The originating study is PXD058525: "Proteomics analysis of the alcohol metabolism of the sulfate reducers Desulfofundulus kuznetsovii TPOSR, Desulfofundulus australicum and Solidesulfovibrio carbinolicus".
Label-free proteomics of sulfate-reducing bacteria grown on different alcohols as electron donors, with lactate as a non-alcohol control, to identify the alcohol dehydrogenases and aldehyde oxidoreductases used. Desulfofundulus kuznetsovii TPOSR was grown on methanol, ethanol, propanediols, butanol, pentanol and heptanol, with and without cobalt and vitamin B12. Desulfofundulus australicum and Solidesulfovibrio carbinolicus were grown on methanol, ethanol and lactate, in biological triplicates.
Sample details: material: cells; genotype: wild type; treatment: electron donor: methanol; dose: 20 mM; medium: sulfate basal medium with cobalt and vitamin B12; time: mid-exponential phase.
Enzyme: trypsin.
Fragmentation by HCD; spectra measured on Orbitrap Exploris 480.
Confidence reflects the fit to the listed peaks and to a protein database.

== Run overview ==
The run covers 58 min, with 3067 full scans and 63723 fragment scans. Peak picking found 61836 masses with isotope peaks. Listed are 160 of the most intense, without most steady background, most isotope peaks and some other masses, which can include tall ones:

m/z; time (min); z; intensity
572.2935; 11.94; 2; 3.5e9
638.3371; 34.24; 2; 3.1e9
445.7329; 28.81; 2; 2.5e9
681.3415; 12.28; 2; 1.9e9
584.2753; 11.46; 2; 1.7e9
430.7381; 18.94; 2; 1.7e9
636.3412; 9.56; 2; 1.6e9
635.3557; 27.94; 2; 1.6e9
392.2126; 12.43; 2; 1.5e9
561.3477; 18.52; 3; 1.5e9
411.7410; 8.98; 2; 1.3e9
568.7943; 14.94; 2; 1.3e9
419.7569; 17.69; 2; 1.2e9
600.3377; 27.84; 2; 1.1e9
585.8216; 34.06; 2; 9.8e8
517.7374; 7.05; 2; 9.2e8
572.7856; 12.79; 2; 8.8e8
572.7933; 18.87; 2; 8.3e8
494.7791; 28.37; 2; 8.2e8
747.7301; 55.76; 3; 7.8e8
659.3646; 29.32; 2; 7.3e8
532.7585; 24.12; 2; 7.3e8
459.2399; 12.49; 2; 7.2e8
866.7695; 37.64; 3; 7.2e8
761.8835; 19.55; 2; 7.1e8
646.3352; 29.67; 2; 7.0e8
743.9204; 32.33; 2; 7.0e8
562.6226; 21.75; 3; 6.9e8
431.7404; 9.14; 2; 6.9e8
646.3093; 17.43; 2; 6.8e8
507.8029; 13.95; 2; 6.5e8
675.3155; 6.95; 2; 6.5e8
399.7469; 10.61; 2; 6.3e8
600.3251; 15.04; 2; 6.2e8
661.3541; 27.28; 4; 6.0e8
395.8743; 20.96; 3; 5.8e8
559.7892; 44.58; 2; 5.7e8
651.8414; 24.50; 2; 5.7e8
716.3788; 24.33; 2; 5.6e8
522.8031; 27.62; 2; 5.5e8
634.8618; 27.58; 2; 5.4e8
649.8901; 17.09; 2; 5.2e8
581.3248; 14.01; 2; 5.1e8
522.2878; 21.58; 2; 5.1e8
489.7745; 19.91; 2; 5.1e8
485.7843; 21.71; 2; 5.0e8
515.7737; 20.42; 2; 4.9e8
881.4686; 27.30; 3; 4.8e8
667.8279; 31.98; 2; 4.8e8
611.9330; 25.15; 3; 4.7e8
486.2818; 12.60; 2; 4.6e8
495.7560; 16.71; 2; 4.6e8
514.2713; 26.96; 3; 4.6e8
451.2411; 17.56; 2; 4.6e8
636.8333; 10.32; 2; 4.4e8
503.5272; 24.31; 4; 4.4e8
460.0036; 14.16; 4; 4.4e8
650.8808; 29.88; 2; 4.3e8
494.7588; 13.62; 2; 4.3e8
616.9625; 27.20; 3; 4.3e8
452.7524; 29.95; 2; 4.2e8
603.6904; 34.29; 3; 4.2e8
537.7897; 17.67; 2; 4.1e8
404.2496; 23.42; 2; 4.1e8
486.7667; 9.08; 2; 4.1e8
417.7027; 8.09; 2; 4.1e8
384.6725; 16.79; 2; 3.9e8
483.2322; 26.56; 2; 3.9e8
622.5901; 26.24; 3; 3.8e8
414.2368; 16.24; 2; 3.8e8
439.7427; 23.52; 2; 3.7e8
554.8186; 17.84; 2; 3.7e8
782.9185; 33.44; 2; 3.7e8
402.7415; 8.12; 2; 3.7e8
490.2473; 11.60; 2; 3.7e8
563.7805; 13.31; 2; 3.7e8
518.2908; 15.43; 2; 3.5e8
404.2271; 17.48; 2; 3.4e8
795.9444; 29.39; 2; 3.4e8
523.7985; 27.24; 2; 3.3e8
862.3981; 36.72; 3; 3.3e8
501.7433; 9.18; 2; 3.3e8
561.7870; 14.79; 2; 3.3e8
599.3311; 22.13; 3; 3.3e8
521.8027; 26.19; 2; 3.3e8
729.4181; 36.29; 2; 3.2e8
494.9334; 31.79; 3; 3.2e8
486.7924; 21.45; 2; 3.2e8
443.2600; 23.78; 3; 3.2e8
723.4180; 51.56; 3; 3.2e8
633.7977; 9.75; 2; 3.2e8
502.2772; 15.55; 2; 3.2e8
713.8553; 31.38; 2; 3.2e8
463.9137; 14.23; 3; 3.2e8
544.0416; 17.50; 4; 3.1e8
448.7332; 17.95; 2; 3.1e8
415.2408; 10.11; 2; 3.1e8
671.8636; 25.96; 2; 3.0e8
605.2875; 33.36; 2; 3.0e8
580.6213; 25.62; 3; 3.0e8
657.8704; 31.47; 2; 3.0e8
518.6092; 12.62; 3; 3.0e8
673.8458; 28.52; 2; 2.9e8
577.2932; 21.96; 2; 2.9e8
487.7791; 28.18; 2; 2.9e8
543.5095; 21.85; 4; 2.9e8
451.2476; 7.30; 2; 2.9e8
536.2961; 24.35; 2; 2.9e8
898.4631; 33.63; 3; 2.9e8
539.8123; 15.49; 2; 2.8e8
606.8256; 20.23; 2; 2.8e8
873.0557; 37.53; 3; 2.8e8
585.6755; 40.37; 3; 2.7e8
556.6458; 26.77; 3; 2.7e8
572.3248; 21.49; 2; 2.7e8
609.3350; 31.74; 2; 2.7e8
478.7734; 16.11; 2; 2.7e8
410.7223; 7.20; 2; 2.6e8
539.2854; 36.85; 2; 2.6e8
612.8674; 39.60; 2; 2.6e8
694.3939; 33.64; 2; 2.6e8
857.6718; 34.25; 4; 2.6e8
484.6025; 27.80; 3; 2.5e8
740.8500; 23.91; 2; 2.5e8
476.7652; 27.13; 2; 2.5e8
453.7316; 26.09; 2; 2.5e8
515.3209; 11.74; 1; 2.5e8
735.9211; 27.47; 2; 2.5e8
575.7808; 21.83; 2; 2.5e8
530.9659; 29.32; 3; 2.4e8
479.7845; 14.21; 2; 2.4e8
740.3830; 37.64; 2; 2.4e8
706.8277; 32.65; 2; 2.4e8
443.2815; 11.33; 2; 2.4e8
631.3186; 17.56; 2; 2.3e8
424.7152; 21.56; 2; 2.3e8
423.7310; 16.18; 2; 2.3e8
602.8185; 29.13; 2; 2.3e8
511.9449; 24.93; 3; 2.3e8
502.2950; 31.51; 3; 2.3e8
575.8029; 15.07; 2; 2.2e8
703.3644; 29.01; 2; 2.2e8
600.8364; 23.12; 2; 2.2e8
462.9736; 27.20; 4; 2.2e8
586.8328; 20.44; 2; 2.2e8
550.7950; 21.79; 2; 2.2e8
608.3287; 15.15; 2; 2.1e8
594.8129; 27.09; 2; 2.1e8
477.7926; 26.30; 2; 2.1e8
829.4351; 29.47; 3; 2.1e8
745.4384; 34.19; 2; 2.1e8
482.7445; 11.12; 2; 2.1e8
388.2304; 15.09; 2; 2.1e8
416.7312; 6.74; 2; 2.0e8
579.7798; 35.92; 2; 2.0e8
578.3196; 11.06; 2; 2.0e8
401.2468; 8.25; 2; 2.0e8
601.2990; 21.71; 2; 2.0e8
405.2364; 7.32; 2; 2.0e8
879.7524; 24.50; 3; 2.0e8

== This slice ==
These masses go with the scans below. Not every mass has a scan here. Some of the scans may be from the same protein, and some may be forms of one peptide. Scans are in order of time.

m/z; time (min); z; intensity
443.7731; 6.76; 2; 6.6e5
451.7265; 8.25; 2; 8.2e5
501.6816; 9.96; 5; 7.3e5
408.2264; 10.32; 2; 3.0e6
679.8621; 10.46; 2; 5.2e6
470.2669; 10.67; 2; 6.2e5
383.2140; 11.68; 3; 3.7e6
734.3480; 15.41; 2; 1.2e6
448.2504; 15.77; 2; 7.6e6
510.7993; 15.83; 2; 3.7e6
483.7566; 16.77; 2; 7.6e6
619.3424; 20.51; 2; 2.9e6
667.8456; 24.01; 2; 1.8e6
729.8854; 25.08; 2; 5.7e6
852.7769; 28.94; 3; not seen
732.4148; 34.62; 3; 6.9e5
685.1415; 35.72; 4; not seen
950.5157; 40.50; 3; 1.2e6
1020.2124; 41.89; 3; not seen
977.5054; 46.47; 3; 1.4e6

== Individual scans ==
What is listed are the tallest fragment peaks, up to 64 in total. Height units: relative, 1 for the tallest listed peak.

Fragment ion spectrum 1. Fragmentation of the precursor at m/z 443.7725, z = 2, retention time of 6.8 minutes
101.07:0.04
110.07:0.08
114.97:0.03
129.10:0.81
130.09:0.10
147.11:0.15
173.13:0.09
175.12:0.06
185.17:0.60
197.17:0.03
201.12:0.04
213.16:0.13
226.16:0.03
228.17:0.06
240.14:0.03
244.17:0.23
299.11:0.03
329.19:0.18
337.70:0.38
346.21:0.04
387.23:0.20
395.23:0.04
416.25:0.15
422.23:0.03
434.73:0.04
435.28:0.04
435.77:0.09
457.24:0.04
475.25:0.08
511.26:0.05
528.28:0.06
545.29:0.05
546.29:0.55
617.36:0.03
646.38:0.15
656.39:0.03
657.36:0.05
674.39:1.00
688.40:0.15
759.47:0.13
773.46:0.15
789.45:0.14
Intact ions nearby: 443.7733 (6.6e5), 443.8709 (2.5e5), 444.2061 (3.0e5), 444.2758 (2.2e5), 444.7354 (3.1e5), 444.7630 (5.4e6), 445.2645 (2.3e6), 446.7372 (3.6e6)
Interpretation: not identified

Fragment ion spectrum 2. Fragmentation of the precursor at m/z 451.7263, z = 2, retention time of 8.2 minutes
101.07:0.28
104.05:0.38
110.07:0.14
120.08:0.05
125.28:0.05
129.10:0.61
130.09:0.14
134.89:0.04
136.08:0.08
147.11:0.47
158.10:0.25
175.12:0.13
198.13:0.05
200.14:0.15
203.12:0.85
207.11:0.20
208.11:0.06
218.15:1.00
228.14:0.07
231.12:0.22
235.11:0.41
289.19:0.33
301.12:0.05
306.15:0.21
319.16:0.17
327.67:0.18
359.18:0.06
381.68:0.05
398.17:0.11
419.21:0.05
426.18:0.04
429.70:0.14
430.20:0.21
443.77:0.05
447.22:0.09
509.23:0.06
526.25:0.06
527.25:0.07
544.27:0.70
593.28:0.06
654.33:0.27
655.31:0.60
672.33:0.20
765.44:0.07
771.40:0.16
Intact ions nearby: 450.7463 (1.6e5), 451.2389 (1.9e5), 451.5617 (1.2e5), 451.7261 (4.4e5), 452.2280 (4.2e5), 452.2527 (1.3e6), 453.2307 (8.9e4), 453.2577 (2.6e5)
Interpretation: MVQPQGDK
Confidence: 0.99
From: Uncharacterized protein (C3Y92_00645, A0A4P6HGE7, Solidesulfovibrio carbinolicus)
Annotation:
101.07  immonium Q
104.05  immonium M
129.10  y1-H2O
130.09  y1-NH3
147.11  y1
203.12  a2
231.12  b2
319.16  y3
327.67  y6-H2O++
359.18  b3
398.17  int PQGD
430.20  y4-NH3
447.22  y4
544.27  y5
654.33  y6-H2O
655.31  y6-NH3
672.33  y6
771.40  y7

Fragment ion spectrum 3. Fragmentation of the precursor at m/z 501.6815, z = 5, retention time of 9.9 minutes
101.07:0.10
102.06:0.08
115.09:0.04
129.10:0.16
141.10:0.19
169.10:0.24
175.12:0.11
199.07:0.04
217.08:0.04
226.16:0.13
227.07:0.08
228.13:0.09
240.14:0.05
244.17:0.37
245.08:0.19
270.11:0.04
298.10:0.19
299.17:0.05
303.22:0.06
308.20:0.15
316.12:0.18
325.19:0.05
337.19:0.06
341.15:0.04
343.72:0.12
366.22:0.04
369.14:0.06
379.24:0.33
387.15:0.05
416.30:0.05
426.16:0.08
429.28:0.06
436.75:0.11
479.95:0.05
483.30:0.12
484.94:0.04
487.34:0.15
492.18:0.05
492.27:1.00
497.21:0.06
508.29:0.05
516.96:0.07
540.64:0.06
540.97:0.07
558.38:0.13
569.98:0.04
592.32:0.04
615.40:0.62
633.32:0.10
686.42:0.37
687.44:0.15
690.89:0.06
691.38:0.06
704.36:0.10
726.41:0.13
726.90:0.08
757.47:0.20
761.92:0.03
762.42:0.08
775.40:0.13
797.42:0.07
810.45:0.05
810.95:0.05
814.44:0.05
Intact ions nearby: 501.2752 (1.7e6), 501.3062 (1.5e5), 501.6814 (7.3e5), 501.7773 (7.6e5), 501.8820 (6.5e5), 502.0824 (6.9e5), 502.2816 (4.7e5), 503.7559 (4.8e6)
Interpretation: PAPAPKPAPAPKPEAQAAQGEAGKPK
Confidence: 0.40
Annotation:
101.07  immonium Q
102.06  immonium E
129.10  y1-H2O
141.10  a2
169.10  b2
226.16  y2-H2O
244.17  y2
337.19  b4
429.28  y4
483.30  y5-NH3
516.96  b16+++
540.64  b17+++
540.97  b17+++ isotope
592.32  y18+++
797.42  y8-NH3
810.45  b17++
810.95  b17++ isotope
814.44  y8

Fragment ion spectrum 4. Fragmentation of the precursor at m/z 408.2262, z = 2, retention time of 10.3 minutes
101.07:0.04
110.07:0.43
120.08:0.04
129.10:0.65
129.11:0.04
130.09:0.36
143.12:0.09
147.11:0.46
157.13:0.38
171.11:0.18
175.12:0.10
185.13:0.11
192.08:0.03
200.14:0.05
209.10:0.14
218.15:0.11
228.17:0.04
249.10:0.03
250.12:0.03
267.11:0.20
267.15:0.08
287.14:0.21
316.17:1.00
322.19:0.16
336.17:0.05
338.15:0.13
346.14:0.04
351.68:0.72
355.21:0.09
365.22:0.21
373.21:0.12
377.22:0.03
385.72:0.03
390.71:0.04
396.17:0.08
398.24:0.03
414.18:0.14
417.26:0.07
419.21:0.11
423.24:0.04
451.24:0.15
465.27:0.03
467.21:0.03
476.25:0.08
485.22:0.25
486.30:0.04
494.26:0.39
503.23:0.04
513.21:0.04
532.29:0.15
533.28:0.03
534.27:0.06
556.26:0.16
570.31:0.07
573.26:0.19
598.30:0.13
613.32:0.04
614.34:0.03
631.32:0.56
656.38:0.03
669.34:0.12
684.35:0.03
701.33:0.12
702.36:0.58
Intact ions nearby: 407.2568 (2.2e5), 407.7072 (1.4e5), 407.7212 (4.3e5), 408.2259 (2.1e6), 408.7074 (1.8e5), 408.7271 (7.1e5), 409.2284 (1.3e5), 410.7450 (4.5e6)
Interpretation: LAHEFAK
Confidence: 0.99
From: Phosphoribosylformylglycinamidine cyclo-ligase (purM, A0A4P6HQ43, Solidesulfovibrio carbinolicus)
Annotation:
110.07  immonium H
120.08  immonium F
129.10  y1-H2O
130.09  y1-NH3
147.11  y1
157.13  a2
185.13  b2
200.14  y2-H2O
209.10  int AH
218.15  y2
249.10  int HE-H2O
267.11  int HE
316.17  y5++
322.19  b3
338.15  int AHE
351.68  y6++
365.22  y3
396.17  int HEF-H2O
414.18  int HEF
423.24  a4
451.24  b4
476.25  y4-H2O
485.22  int AHEF
494.26  y4
598.30  b5
631.32  y5
669.34  b6
684.35  y6-H2O
702.36  y6

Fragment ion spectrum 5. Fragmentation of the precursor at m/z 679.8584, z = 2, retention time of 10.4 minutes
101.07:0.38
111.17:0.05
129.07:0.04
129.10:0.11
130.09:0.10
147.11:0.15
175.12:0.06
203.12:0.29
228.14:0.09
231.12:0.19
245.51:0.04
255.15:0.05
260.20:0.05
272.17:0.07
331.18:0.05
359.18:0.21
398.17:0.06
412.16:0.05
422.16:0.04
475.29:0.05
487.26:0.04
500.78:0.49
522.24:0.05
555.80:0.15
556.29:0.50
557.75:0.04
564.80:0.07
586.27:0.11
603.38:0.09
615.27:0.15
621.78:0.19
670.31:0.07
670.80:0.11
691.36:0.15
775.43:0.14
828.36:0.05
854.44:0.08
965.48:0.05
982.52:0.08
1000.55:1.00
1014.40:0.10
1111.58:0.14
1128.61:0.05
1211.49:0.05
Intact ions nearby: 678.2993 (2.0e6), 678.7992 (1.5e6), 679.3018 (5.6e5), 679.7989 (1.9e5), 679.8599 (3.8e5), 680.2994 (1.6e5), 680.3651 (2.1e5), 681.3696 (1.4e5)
Relative to scan 2, the neutral mass is about 456.26 Da heavier. Shared peaks include that scan's b2, b3 and y1. Moved by the same mass: that scan's y3 to 775.43 (y8 here), y5 to 1000.55 (y10 here), y6 to 1128.61 (y11 here).
Interpretation: MVQPQGDKGSAIK
Confidence: 0.90
From: Uncharacterized protein (C3Y92_00645, A0A4P6HGE7, Solidesulfovibrio carbinolicus)
Annotation:
101.07  immonium Q
129.10  y1-H2O
130.09  y1-NH3
147.11  y1
203.12  a2
228.14  int VQ
231.12  b2
260.20  y2
331.18  a3
359.18  b3
398.17  int PQGD
475.29  y5
500.78  y10++
555.80  y11-H2O++
556.29  y11-NH3++
564.80  y11++
603.38  y6
775.43  y8
982.52  y10-H2O
1000.55  y10
1111.58  y11-NH3
1128.61  y11

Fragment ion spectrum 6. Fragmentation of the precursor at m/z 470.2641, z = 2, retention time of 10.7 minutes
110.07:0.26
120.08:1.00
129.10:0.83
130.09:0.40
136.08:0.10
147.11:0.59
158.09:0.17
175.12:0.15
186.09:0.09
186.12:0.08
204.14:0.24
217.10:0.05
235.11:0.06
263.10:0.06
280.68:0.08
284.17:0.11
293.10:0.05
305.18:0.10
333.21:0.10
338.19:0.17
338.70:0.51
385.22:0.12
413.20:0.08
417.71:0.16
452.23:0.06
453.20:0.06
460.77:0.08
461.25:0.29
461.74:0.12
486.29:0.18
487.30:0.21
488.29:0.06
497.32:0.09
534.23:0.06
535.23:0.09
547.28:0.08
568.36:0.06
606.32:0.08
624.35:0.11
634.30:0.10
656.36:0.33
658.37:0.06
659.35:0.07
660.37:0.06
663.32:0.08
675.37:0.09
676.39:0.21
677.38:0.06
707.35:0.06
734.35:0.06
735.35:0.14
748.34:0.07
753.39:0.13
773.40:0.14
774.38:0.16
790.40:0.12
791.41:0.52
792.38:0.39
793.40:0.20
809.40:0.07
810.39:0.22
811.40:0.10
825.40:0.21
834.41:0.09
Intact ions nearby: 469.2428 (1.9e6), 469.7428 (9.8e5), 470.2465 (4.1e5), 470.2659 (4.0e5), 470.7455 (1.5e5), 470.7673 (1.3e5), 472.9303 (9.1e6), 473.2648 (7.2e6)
Interpretation: no reliable match

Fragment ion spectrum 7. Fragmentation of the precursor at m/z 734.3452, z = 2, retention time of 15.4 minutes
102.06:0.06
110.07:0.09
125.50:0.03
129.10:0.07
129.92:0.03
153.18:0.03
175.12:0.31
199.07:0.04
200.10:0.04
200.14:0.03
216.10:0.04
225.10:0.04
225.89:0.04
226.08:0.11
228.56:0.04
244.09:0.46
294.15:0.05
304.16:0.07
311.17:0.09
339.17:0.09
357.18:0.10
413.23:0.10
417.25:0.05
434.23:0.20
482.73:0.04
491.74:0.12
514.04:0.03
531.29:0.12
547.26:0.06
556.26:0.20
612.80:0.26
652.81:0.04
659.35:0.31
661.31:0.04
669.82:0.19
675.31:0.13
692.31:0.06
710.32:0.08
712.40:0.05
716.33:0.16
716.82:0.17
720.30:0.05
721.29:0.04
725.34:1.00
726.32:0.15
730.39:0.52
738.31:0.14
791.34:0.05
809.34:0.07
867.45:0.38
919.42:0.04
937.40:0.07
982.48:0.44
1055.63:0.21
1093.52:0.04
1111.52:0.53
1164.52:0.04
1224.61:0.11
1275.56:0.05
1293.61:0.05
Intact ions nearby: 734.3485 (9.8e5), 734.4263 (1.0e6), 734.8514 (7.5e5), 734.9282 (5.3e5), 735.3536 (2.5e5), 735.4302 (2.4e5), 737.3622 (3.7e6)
Interpretation: ENIEDHAQNLER
Confidence: 0.99
From: histidine kinase (C3Y92_05330, A0A4P6HJP8, Solidesulfovibrio carbinolicus)
Annotation:
102.06  a1
110.07  immonium H
175.12  y1
200.10  int AQ
216.10  a2
226.08  b2-H2O
244.09  b2
304.16  y2
339.17  b3-H2O
357.18  b3
417.25  y3
434.23  y7++
482.73  y8-H2O++
491.74  y8++
531.29  y4
547.26  y9-H2O++
556.26  y9++
612.80  y10++
659.35  y5
661.31  y11-NH3++
669.82  y11++
710.32  a6
720.30  b6-H2O
721.29  b6-NH3
725.34  precursor-H2O++
730.39  y6
738.31  b6
791.34  b7-H2O
809.34  b7
867.45  y7
937.40  b8
982.48  y8
1093.52  y9-H2O
1111.52  y9
1164.52  b10
1224.61  y10
1275.56  b11-H2O

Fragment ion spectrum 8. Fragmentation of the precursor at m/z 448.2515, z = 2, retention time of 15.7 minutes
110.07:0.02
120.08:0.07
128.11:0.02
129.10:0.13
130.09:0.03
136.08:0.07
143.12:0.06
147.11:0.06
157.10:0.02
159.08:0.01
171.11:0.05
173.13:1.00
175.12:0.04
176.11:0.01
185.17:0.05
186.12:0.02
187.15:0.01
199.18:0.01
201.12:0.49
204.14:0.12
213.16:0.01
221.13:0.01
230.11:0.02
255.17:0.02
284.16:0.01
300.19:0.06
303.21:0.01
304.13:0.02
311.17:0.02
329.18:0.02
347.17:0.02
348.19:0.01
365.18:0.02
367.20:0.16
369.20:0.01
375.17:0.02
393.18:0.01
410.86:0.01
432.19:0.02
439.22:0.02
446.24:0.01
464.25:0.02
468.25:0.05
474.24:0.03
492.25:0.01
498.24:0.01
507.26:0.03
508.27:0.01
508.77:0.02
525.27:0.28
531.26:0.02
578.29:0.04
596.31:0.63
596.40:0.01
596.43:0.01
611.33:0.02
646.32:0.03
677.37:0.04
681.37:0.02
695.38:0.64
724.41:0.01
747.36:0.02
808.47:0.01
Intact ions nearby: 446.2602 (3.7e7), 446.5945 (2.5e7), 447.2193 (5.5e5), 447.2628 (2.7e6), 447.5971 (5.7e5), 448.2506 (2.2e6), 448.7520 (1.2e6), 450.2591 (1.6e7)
Interpretation: SLVAGTYGK
Confidence: 0.99
From: Phosphoribosylformylglycinamidine cyclo-ligase (purM, A0A4P6HQ43, Solidesulfovibrio carbinolicus)
Annotation:
129.10  y1-H2O
130.09  y1-NH3
136.08  immonium Y
143.12  int VA-CO
147.11  y1
159.08  int GT
171.11  int VA
173.13  a2
185.17  int LV-CO
186.12  y2-H2O
201.12  b2
204.14  y2
213.16  int LV
230.11  int AGT
300.19  b3
329.18  int VAGT
348.19  y7++
367.20  y3
393.18  int AGTY
468.25  y4
507.26  y5-H2O
525.27  y5
578.29  y6-H2O
596.31  y6
677.37  y7-H2O
695.38  y7
808.47  y8

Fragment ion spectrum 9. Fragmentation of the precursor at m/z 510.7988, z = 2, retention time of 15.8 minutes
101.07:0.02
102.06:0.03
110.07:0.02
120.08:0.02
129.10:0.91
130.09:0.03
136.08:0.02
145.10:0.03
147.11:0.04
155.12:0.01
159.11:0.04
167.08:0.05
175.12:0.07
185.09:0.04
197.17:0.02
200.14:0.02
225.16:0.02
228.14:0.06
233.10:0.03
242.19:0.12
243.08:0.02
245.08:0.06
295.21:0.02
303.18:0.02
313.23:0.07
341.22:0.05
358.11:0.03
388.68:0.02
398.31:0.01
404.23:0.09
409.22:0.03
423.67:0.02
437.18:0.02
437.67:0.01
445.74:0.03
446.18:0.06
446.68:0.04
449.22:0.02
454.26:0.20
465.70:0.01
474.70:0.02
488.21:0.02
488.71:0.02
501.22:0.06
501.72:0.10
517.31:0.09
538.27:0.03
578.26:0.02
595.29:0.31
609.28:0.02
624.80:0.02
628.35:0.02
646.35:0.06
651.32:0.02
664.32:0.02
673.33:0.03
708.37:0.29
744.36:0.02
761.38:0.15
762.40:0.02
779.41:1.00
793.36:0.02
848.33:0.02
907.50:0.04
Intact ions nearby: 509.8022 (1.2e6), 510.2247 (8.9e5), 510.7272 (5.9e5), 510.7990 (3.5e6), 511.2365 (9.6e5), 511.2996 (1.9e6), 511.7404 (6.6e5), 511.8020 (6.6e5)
Interpretation: LKALGEYAR
Confidence: 0.99
From: Phosphoribosylformylglycinamidine cyclo-ligase (purM, A0A4P6HQ43, Solidesulfovibrio carbinolicus)
Annotation:
102.06  immonium E
136.08  immonium Y
175.12  y1
200.14  int KA
225.16  b2-NH3
242.19  b2
295.21  b3-H2O
313.23  b3
409.22  y3
445.74  y8-NH3++
454.26  y8++
538.27  y4
578.26  y5-NH3
595.29  y5
708.37  y6
779.41  y7
907.50  y8
Probably mixed in: EMDELTQR [z=2] - y2 303.18, y3 404.23, y4 517.31, y5 646.35, y6 761.38

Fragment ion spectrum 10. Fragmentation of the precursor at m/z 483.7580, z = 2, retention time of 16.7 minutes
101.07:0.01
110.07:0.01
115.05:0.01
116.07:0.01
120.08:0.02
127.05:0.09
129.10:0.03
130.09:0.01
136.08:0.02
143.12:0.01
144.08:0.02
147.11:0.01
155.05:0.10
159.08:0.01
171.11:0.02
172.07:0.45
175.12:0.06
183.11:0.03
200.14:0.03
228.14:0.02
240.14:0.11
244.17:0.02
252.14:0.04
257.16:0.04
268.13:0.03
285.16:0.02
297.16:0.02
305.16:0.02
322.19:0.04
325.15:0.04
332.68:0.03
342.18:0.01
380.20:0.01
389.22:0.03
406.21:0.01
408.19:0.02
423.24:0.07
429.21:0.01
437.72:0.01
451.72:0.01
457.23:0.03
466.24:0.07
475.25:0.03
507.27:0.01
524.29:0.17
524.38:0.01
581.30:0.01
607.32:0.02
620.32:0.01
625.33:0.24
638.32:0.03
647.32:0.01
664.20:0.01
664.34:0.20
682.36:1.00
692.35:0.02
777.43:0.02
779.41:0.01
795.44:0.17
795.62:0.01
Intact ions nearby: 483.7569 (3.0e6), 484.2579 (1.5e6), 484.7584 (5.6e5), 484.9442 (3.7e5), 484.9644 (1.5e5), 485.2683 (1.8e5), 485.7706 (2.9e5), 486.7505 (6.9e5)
Interpretation: GNIGTTTFR
Confidence: 0.99
From: Uncharacterized protein (C3Y92_00645, A0A4P6HGE7, Solidesulfovibrio carbinolicus)
Annotation:
120.08  immonium F
143.12  int IG-CO
144.08  a2
155.05  b2-NH3
159.08  int GT
171.11  int IG
172.07  b2
175.12  y1
200.14  int NI-CO
228.14  int NI
257.16  a3
268.13  b3-NH3
285.16  b3
305.16  y2-NH3
322.19  y2
325.15  b4-NH3
332.68  y6-H2O++
342.18  b4
389.22  y7-H2O++
406.21  y3-NH3
423.24  y3
475.25  precursor-NH3++
524.29  y4
607.32  y5-H2O
625.33  y5
664.34  y6-H2O
682.36  y6
777.43  y7-H2O
795.44  y7

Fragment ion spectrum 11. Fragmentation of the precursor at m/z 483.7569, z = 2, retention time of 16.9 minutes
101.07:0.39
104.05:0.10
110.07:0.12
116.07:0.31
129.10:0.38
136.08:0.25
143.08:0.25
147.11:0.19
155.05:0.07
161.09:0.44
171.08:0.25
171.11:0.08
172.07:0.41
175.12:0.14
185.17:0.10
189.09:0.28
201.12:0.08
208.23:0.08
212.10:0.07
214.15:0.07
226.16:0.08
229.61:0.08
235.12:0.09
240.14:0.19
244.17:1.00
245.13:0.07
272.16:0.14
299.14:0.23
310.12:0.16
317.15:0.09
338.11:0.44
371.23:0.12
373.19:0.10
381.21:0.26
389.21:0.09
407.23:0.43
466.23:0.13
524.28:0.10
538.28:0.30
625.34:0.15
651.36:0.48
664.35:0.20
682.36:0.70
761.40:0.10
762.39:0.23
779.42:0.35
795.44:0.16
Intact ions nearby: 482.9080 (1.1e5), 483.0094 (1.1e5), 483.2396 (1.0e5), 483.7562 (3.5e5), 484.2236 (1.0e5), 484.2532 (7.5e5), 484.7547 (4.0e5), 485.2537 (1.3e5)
The same precursor as scan 10 and at about the same time. Recurring here: that scan's b2, y1, y4, y5, y6 and y7.
Interpretation: GNIGTTTFR
Confidence: 0.99
From: Uncharacterized protein (C3Y92_00645, A0A4P6HGE7, Solidesulfovibrio carbinolicus)
Annotation:
155.05  b2-NH3
172.07  b2
175.12  y1
389.21  y7-H2O++
524.28  y4
625.34  y5
664.35  y6-H2O
682.36  y6
795.44  y7

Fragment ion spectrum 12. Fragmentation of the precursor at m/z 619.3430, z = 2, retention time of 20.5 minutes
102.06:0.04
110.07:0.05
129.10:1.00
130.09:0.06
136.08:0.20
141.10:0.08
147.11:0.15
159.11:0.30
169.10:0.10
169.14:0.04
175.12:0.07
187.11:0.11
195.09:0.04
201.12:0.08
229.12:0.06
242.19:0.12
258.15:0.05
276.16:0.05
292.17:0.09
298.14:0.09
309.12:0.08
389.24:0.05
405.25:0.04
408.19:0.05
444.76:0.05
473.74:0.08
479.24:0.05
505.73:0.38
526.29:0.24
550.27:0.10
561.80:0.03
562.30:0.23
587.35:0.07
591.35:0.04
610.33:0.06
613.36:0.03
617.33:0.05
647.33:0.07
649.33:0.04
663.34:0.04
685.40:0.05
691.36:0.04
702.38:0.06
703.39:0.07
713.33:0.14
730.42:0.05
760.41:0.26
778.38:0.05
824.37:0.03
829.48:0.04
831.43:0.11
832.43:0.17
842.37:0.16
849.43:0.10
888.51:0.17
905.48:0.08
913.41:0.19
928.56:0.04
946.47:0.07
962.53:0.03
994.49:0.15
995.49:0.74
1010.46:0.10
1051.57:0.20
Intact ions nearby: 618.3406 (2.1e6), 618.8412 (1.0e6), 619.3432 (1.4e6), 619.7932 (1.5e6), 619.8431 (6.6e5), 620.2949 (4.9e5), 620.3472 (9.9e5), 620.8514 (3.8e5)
Interpretation: SVYKLEEIEK
Confidence: 0.99
From: Ribosomal RNA large subunit methyltransferase E (rlmE, A0A4P6HZT8, Solidesulfovibrio carbinolicus)
Annotation:
102.06  immonium E
129.10  y1-H2O
130.09  y1-NH3
136.08  immonium Y
147.11  y1
159.11  a2
169.10  b2-H2O
187.11  b2
258.15  y2-H2O
276.16  y2
389.24  y3
405.25  int YKL
444.76  y7++
526.29  y8++
591.35  b5
610.33  precursor-H2O++
647.33  y5
702.38  b6-H2O
760.41  y6
831.43  b7-H2O
832.43  b7-NH3
849.43  b7
888.51  y7
962.53  b8
1051.57  y8
Probably mixed in: IDPAEYAAM[Oxidation]GGK [z=2] - b2 229.12, y4 408.19, y6 550.27, y7 713.33, y8 842.37, y9 913.41

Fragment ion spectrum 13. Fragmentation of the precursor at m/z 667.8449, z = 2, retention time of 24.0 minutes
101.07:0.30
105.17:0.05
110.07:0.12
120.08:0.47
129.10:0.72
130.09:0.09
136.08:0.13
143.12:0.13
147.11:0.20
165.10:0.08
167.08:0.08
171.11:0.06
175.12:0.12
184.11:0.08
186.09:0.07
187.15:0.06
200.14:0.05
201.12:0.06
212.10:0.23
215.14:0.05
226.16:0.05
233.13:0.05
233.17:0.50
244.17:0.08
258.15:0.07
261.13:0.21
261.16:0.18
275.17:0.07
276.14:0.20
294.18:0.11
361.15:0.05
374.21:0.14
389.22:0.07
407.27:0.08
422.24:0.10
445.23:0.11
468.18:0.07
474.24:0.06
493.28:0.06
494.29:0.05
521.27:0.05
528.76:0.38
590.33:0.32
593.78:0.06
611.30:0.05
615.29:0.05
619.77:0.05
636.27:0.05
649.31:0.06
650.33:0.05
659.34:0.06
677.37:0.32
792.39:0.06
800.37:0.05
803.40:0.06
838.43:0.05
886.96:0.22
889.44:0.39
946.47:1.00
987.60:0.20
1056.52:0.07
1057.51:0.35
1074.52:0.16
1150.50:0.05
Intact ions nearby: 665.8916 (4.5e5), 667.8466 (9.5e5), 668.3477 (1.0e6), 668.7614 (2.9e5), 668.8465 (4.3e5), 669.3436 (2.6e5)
Interpretation: IFQGPDSPAFQK
Confidence: 0.99
From: Ribosomal RNA large subunit methyltransferase E (rlmE, A0A4P6HZT8, Solidesulfovibrio carbinolicus)
Annotation:
101.07  immonium Q
120.08  immonium F
129.10  y1-H2O
130.09  y1-NH3
147.11  y1
186.09  int QG
233.17  a2
258.15  y2-NH3
261.16  b2
275.17  y2
276.14  int FQ
389.22  b3
422.24  y3
445.23  y8++
493.28  y4
528.76  y10-H2O++
590.33  y5
611.30  y11++
677.37  y6
792.39  y7
889.44  y8
946.47  y9
1056.52  y10-H2O
1057.51  y10-NH3
1074.52  y10

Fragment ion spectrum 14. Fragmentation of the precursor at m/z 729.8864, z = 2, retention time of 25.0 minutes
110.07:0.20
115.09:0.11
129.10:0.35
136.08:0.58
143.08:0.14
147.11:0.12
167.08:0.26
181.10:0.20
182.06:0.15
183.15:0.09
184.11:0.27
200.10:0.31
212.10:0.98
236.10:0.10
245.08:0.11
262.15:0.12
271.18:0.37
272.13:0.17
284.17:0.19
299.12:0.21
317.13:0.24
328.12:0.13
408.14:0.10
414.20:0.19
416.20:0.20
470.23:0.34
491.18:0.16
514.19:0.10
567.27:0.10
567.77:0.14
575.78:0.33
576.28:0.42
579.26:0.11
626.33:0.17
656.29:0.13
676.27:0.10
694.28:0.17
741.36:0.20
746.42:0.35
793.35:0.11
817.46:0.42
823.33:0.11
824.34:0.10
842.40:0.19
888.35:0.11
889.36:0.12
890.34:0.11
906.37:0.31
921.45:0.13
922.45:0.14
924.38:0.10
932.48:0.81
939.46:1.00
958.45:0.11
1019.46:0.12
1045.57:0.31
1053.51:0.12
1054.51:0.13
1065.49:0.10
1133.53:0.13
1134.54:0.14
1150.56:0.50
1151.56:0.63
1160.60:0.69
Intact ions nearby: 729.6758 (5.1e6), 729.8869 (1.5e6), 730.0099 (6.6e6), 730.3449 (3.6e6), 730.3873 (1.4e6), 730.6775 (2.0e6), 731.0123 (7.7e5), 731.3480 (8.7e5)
Interpretation: AAGVDIDAGNTLVSR
Confidence: 0.99
From: Phosphoribosylformylglycinamidine cyclo-ligase (purM, A0A4P6HQ43, Solidesulfovibrio carbinolicus)
Annotation:
115.09  a2
143.08  b2
200.10  b3
262.15  y2
272.13  int GVD
414.20  b5
746.42  y7
817.46  y8
932.48  y9
1045.57  y10
1160.60  y11

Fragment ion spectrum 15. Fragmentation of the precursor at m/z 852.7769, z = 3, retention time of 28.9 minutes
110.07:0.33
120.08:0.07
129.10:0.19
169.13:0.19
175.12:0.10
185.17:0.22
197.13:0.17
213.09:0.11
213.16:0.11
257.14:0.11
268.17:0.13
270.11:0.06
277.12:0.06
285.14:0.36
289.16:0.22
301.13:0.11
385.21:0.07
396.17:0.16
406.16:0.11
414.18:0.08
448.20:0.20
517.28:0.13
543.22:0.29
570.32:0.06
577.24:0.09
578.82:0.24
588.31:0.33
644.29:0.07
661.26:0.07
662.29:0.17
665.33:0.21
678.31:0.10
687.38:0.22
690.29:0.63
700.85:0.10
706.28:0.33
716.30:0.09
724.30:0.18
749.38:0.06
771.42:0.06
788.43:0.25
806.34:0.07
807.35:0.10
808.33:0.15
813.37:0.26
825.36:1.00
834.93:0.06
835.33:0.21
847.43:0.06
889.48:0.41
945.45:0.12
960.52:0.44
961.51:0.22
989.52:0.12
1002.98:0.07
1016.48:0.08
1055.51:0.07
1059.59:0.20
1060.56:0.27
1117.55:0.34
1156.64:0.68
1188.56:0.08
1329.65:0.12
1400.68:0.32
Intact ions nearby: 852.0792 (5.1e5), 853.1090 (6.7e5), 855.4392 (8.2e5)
Interpretation: LVGDPIHAADAGPDAPVATTVALDGGR
Confidence: 0.99
From: histidine kinase (C3Y92_05330, A0A4P6HJP8, Solidesulfovibrio carbinolicus)
Annotation:
110.07  immonium H
169.13  int PV-CO
175.12  y1
185.17  a2
197.13  int PV
213.09  int DP
213.16  b2
268.17  int APV
270.11  int GDP
289.16  y3
385.21  b4
517.28  y5
570.32  y12-NH3++
578.82  y12++
588.31  y6
665.33  b14++
687.38  y7
700.85  b15++
749.38  b16++
788.43  y8
889.48  y9
960.52  y10
989.52  b10
1059.59  y11
1060.56  b11
1156.64  y12
1329.65  b14
1400.68  b15

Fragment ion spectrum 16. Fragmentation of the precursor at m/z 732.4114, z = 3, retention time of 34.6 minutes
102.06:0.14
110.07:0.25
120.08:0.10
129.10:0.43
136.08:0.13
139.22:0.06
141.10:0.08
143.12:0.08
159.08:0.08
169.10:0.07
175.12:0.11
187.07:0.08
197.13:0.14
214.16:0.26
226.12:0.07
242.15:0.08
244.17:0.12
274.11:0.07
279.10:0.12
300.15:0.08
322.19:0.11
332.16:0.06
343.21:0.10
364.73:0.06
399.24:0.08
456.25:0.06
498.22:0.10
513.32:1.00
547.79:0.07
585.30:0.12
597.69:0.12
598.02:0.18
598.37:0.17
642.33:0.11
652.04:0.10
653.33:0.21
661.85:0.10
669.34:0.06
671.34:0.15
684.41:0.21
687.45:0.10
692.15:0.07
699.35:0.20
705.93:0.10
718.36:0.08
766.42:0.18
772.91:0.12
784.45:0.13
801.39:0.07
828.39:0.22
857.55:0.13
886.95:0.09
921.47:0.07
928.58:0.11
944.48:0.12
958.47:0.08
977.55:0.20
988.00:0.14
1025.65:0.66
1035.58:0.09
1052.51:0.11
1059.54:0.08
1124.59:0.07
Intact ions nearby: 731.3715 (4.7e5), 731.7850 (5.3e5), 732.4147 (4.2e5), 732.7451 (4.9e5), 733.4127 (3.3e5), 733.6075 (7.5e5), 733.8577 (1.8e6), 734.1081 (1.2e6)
Interpretation: not identified

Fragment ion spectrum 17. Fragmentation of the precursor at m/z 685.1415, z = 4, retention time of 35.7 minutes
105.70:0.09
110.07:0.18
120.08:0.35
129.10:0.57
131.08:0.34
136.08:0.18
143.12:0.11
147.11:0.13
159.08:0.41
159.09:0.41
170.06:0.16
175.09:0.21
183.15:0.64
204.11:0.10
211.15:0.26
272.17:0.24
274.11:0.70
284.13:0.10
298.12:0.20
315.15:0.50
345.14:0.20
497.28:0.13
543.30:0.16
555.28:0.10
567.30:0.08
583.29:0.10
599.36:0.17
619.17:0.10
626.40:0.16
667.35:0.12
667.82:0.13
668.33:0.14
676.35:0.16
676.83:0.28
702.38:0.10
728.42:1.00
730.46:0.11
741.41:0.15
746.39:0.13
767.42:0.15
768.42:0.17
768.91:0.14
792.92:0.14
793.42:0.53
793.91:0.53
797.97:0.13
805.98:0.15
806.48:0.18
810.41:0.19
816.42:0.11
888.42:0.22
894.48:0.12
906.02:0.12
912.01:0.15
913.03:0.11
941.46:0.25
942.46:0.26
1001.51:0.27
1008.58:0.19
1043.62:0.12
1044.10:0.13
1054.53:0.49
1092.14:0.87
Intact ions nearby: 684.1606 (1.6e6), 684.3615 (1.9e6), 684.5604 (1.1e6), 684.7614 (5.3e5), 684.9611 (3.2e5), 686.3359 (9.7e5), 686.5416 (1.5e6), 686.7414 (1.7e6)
Interpretation: SADAPIPAGFTVLGDKPVTAVLDKGGIK
Confidence: 0.90
From: Uncharacterized protein (C3Y92_12075, A0A4P6HL64, Solidesulfovibrio carbinolicus)
Annotation:
120.08  immonium F
129.10  y1-H2O
131.08  a2
147.11  y1
159.08  b2
274.11  b3
284.13  int DAP
345.14  b4
555.28  b6
599.36  y12++
728.42  y22+++
730.46  y7
805.98  y16++
806.48  y16++ isotope
810.41  b17-H2O++
906.02  y18++
1043.62  y21++
1092.14  y22++

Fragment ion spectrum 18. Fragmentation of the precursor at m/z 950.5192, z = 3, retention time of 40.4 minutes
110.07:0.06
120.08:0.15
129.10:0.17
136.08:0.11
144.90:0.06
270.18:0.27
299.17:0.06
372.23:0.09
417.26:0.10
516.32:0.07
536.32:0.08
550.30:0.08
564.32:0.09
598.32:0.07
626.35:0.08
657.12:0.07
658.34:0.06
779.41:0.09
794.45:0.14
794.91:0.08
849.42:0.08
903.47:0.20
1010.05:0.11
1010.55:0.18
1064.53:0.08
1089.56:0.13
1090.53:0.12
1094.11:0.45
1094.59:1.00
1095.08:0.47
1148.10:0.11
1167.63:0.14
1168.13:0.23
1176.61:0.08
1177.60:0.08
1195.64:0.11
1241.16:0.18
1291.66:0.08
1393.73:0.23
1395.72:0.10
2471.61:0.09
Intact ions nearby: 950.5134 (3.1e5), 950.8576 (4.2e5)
Interpretation: VGIVFFPAPADLTKPTPPAVGDAVAEAAK
Confidence: 0.60
From: Uncharacterized protein (C3Y92_12075, A0A4P6HL64, Solidesulfovibrio carbinolicus), if the peptide is right
Annotation:
120.08  immonium F
129.10  a2
270.18  b3
516.32  b5
598.32  y13++
1010.05  b20++
1010.55  b20++ isotope
1167.63  y24++
1168.13  y24++ isotope
1177.60  y13-H2O
1195.64  y13
1241.16  y25++
1393.73  y15

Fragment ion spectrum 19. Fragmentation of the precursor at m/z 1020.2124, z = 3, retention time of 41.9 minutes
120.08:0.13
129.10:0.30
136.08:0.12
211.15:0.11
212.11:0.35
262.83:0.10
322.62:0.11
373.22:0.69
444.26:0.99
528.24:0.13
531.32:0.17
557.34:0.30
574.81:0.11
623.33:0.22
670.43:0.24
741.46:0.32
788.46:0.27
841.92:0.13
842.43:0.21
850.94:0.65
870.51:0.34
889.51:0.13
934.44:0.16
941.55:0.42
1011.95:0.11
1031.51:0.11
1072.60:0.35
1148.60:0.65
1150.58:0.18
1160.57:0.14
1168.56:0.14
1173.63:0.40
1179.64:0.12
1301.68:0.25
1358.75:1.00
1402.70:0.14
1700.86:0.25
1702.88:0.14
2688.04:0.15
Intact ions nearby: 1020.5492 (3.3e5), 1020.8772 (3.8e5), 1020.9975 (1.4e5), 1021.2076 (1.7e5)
Interpretation: KLFAASGLTGSDPLPNSTQTMAEALLAPTR
Confidence: 0.99
From: Phosphoribosylformylglycinamidine cyclo-ligase (purM, A0A4P6HQ43, Solidesulfovibrio carbinolicus)
Annotation:
120.08  immonium F
212.11  int PN
373.22  y3
444.26  y4
528.24  int PNSTQ
557.34  y5
574.81  b12++
623.33  b13++
670.43  y6
741.46  y7
788.46  b8
841.92  y16-H2O++
842.43  y16-NH3++
850.94  y16++
870.51  y8
889.51  b9
941.55  y9
1072.60  y10
1148.60  b12
1150.58  b23-H2O++
1173.63  y11
1301.68  y12
1358.75  b14
1700.86  y16

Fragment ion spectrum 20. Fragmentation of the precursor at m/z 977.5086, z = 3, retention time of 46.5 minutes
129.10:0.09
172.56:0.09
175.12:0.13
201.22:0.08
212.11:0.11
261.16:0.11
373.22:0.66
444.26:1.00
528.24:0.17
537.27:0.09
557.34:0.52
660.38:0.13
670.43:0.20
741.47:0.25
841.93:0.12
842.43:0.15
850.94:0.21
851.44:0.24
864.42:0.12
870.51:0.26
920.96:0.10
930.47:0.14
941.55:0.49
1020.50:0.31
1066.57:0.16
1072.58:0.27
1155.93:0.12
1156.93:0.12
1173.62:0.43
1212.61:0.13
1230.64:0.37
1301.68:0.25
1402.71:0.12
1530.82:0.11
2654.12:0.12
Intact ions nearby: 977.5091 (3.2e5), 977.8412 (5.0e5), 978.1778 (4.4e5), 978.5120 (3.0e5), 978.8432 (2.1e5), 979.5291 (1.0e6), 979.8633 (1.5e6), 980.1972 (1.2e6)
Compared with scan 19, this peptide measures about 128.11 Da lighter. Recurring here: scan 19's y6, y7, y8, y9, y10, y11, y12 and y16++. Moved by the same mass: that scan's b12 to 1020.50 (b11 here), b14 to 1230.64 (b13 here).
Interpretation: LFAASGLTGSDPLPNSTQTMAEALLAPTR
Confidence: 0.99
From: Phosphoribosylformylglycinamidine cyclo-ligase (purM, A0A4P6HQ43, Solidesulfovibrio carbinolicus)
Annotation:
175.12  y1
212.11  int PN
261.16  b2
373.22  y3
444.26  y4
528.24  int PNSTQ
557.34  y5
660.38  b7
670.43  y6
741.47  y7
841.93  y16-H2O++
842.43  y16-NH3++
850.94  y16++
851.44  y16++ isotope
870.51  y8
941.55  y9
1020.50  b11
1072.58  y10
1173.62  y11
1212.61  b13-H2O
1230.64  b13
1301.68  y12

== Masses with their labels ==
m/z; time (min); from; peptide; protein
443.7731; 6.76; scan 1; unknown; -
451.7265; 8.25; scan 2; MVQPQGDK; Uncharacterized protein (A0A4P6HGE7)
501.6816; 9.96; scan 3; PAPAPKPAPAPKPEAQAAQGEAGKPK (only a guess); -
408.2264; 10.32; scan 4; LAHEFAK; purM
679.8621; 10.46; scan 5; MVQPQGDKGSAIK; Uncharacterized protein (A0A4P6HGE7)
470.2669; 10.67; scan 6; unknown; -
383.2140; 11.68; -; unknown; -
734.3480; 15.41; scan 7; ENIEDHAQNLER; histidine kinase (A0A4P6HJP8)
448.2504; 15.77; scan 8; SLVAGTYGK; purM
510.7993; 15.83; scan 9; LKALGEYAR; purM
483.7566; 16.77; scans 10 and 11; GNIGTTTFR; Uncharacterized protein (A0A4P6HGE7)
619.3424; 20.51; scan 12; SVYKLEEIEK; rlmE
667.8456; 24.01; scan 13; IFQGPDSPAFQK; rlmE
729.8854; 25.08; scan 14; AAGVDIDAGNTLVSR; purM
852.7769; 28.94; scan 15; LVGDPIHAADAGPDAPVATTVALDGGR; histidine kinase (A0A4P6HJP8)
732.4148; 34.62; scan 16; unknown; -
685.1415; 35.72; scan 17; SADAPIPAGFTVLGDKPVTAVLDKGGIK; Uncharacterized protein (A0A4P6HL64)
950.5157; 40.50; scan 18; VGIVFFPAPADLTKPTPPAVGDAVAEAAK (uncertain); Uncharacterized protein (A0A4P6HL64), if the peptide is right
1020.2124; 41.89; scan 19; KLFAASGLTGSDPLPNSTQTMAEALLAPTR; purM
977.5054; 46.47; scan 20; LFAASGLTGSDPLPNSTQTMAEALLAPTR; purM

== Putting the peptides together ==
- Scans 2, 5, 10 and 11: 3 peptides of Uncharacterized protein (C3Y92_00645, A0A4P6HGE7, Solidesulfovibrio carbinolicus). These scans cover residues 129-137 and 149-161 of its 167 residues.
- Scans 4, 8, 9, 14, 19 and 20: 6 peptides of Phosphoribosylformylglycinamidine cyclo-ligase (purM, A0A4P6HQ43, Solidesulfovibrio carbinolicus). These scans cover residues 10-24, 27-35, 73-79, 199-228 and 321-329 of its 353 residues.
- Scans 7 and 15: 2 peptides of histidine kinase (C3Y92_05330, A0A4P6HJP8, Solidesulfovibrio carbinolicus). These scans cover residues 291-302 and 512-538 of its 806 residues.
- Scans 12 and 13: 2 peptides of Ribosomal RNA large subunit methyltransferase E (rlmE, A0A4P6HZT8, Solidesulfovibrio carbinolicus). These scans cover residues 21-30 and 152-163 of its 213 residues.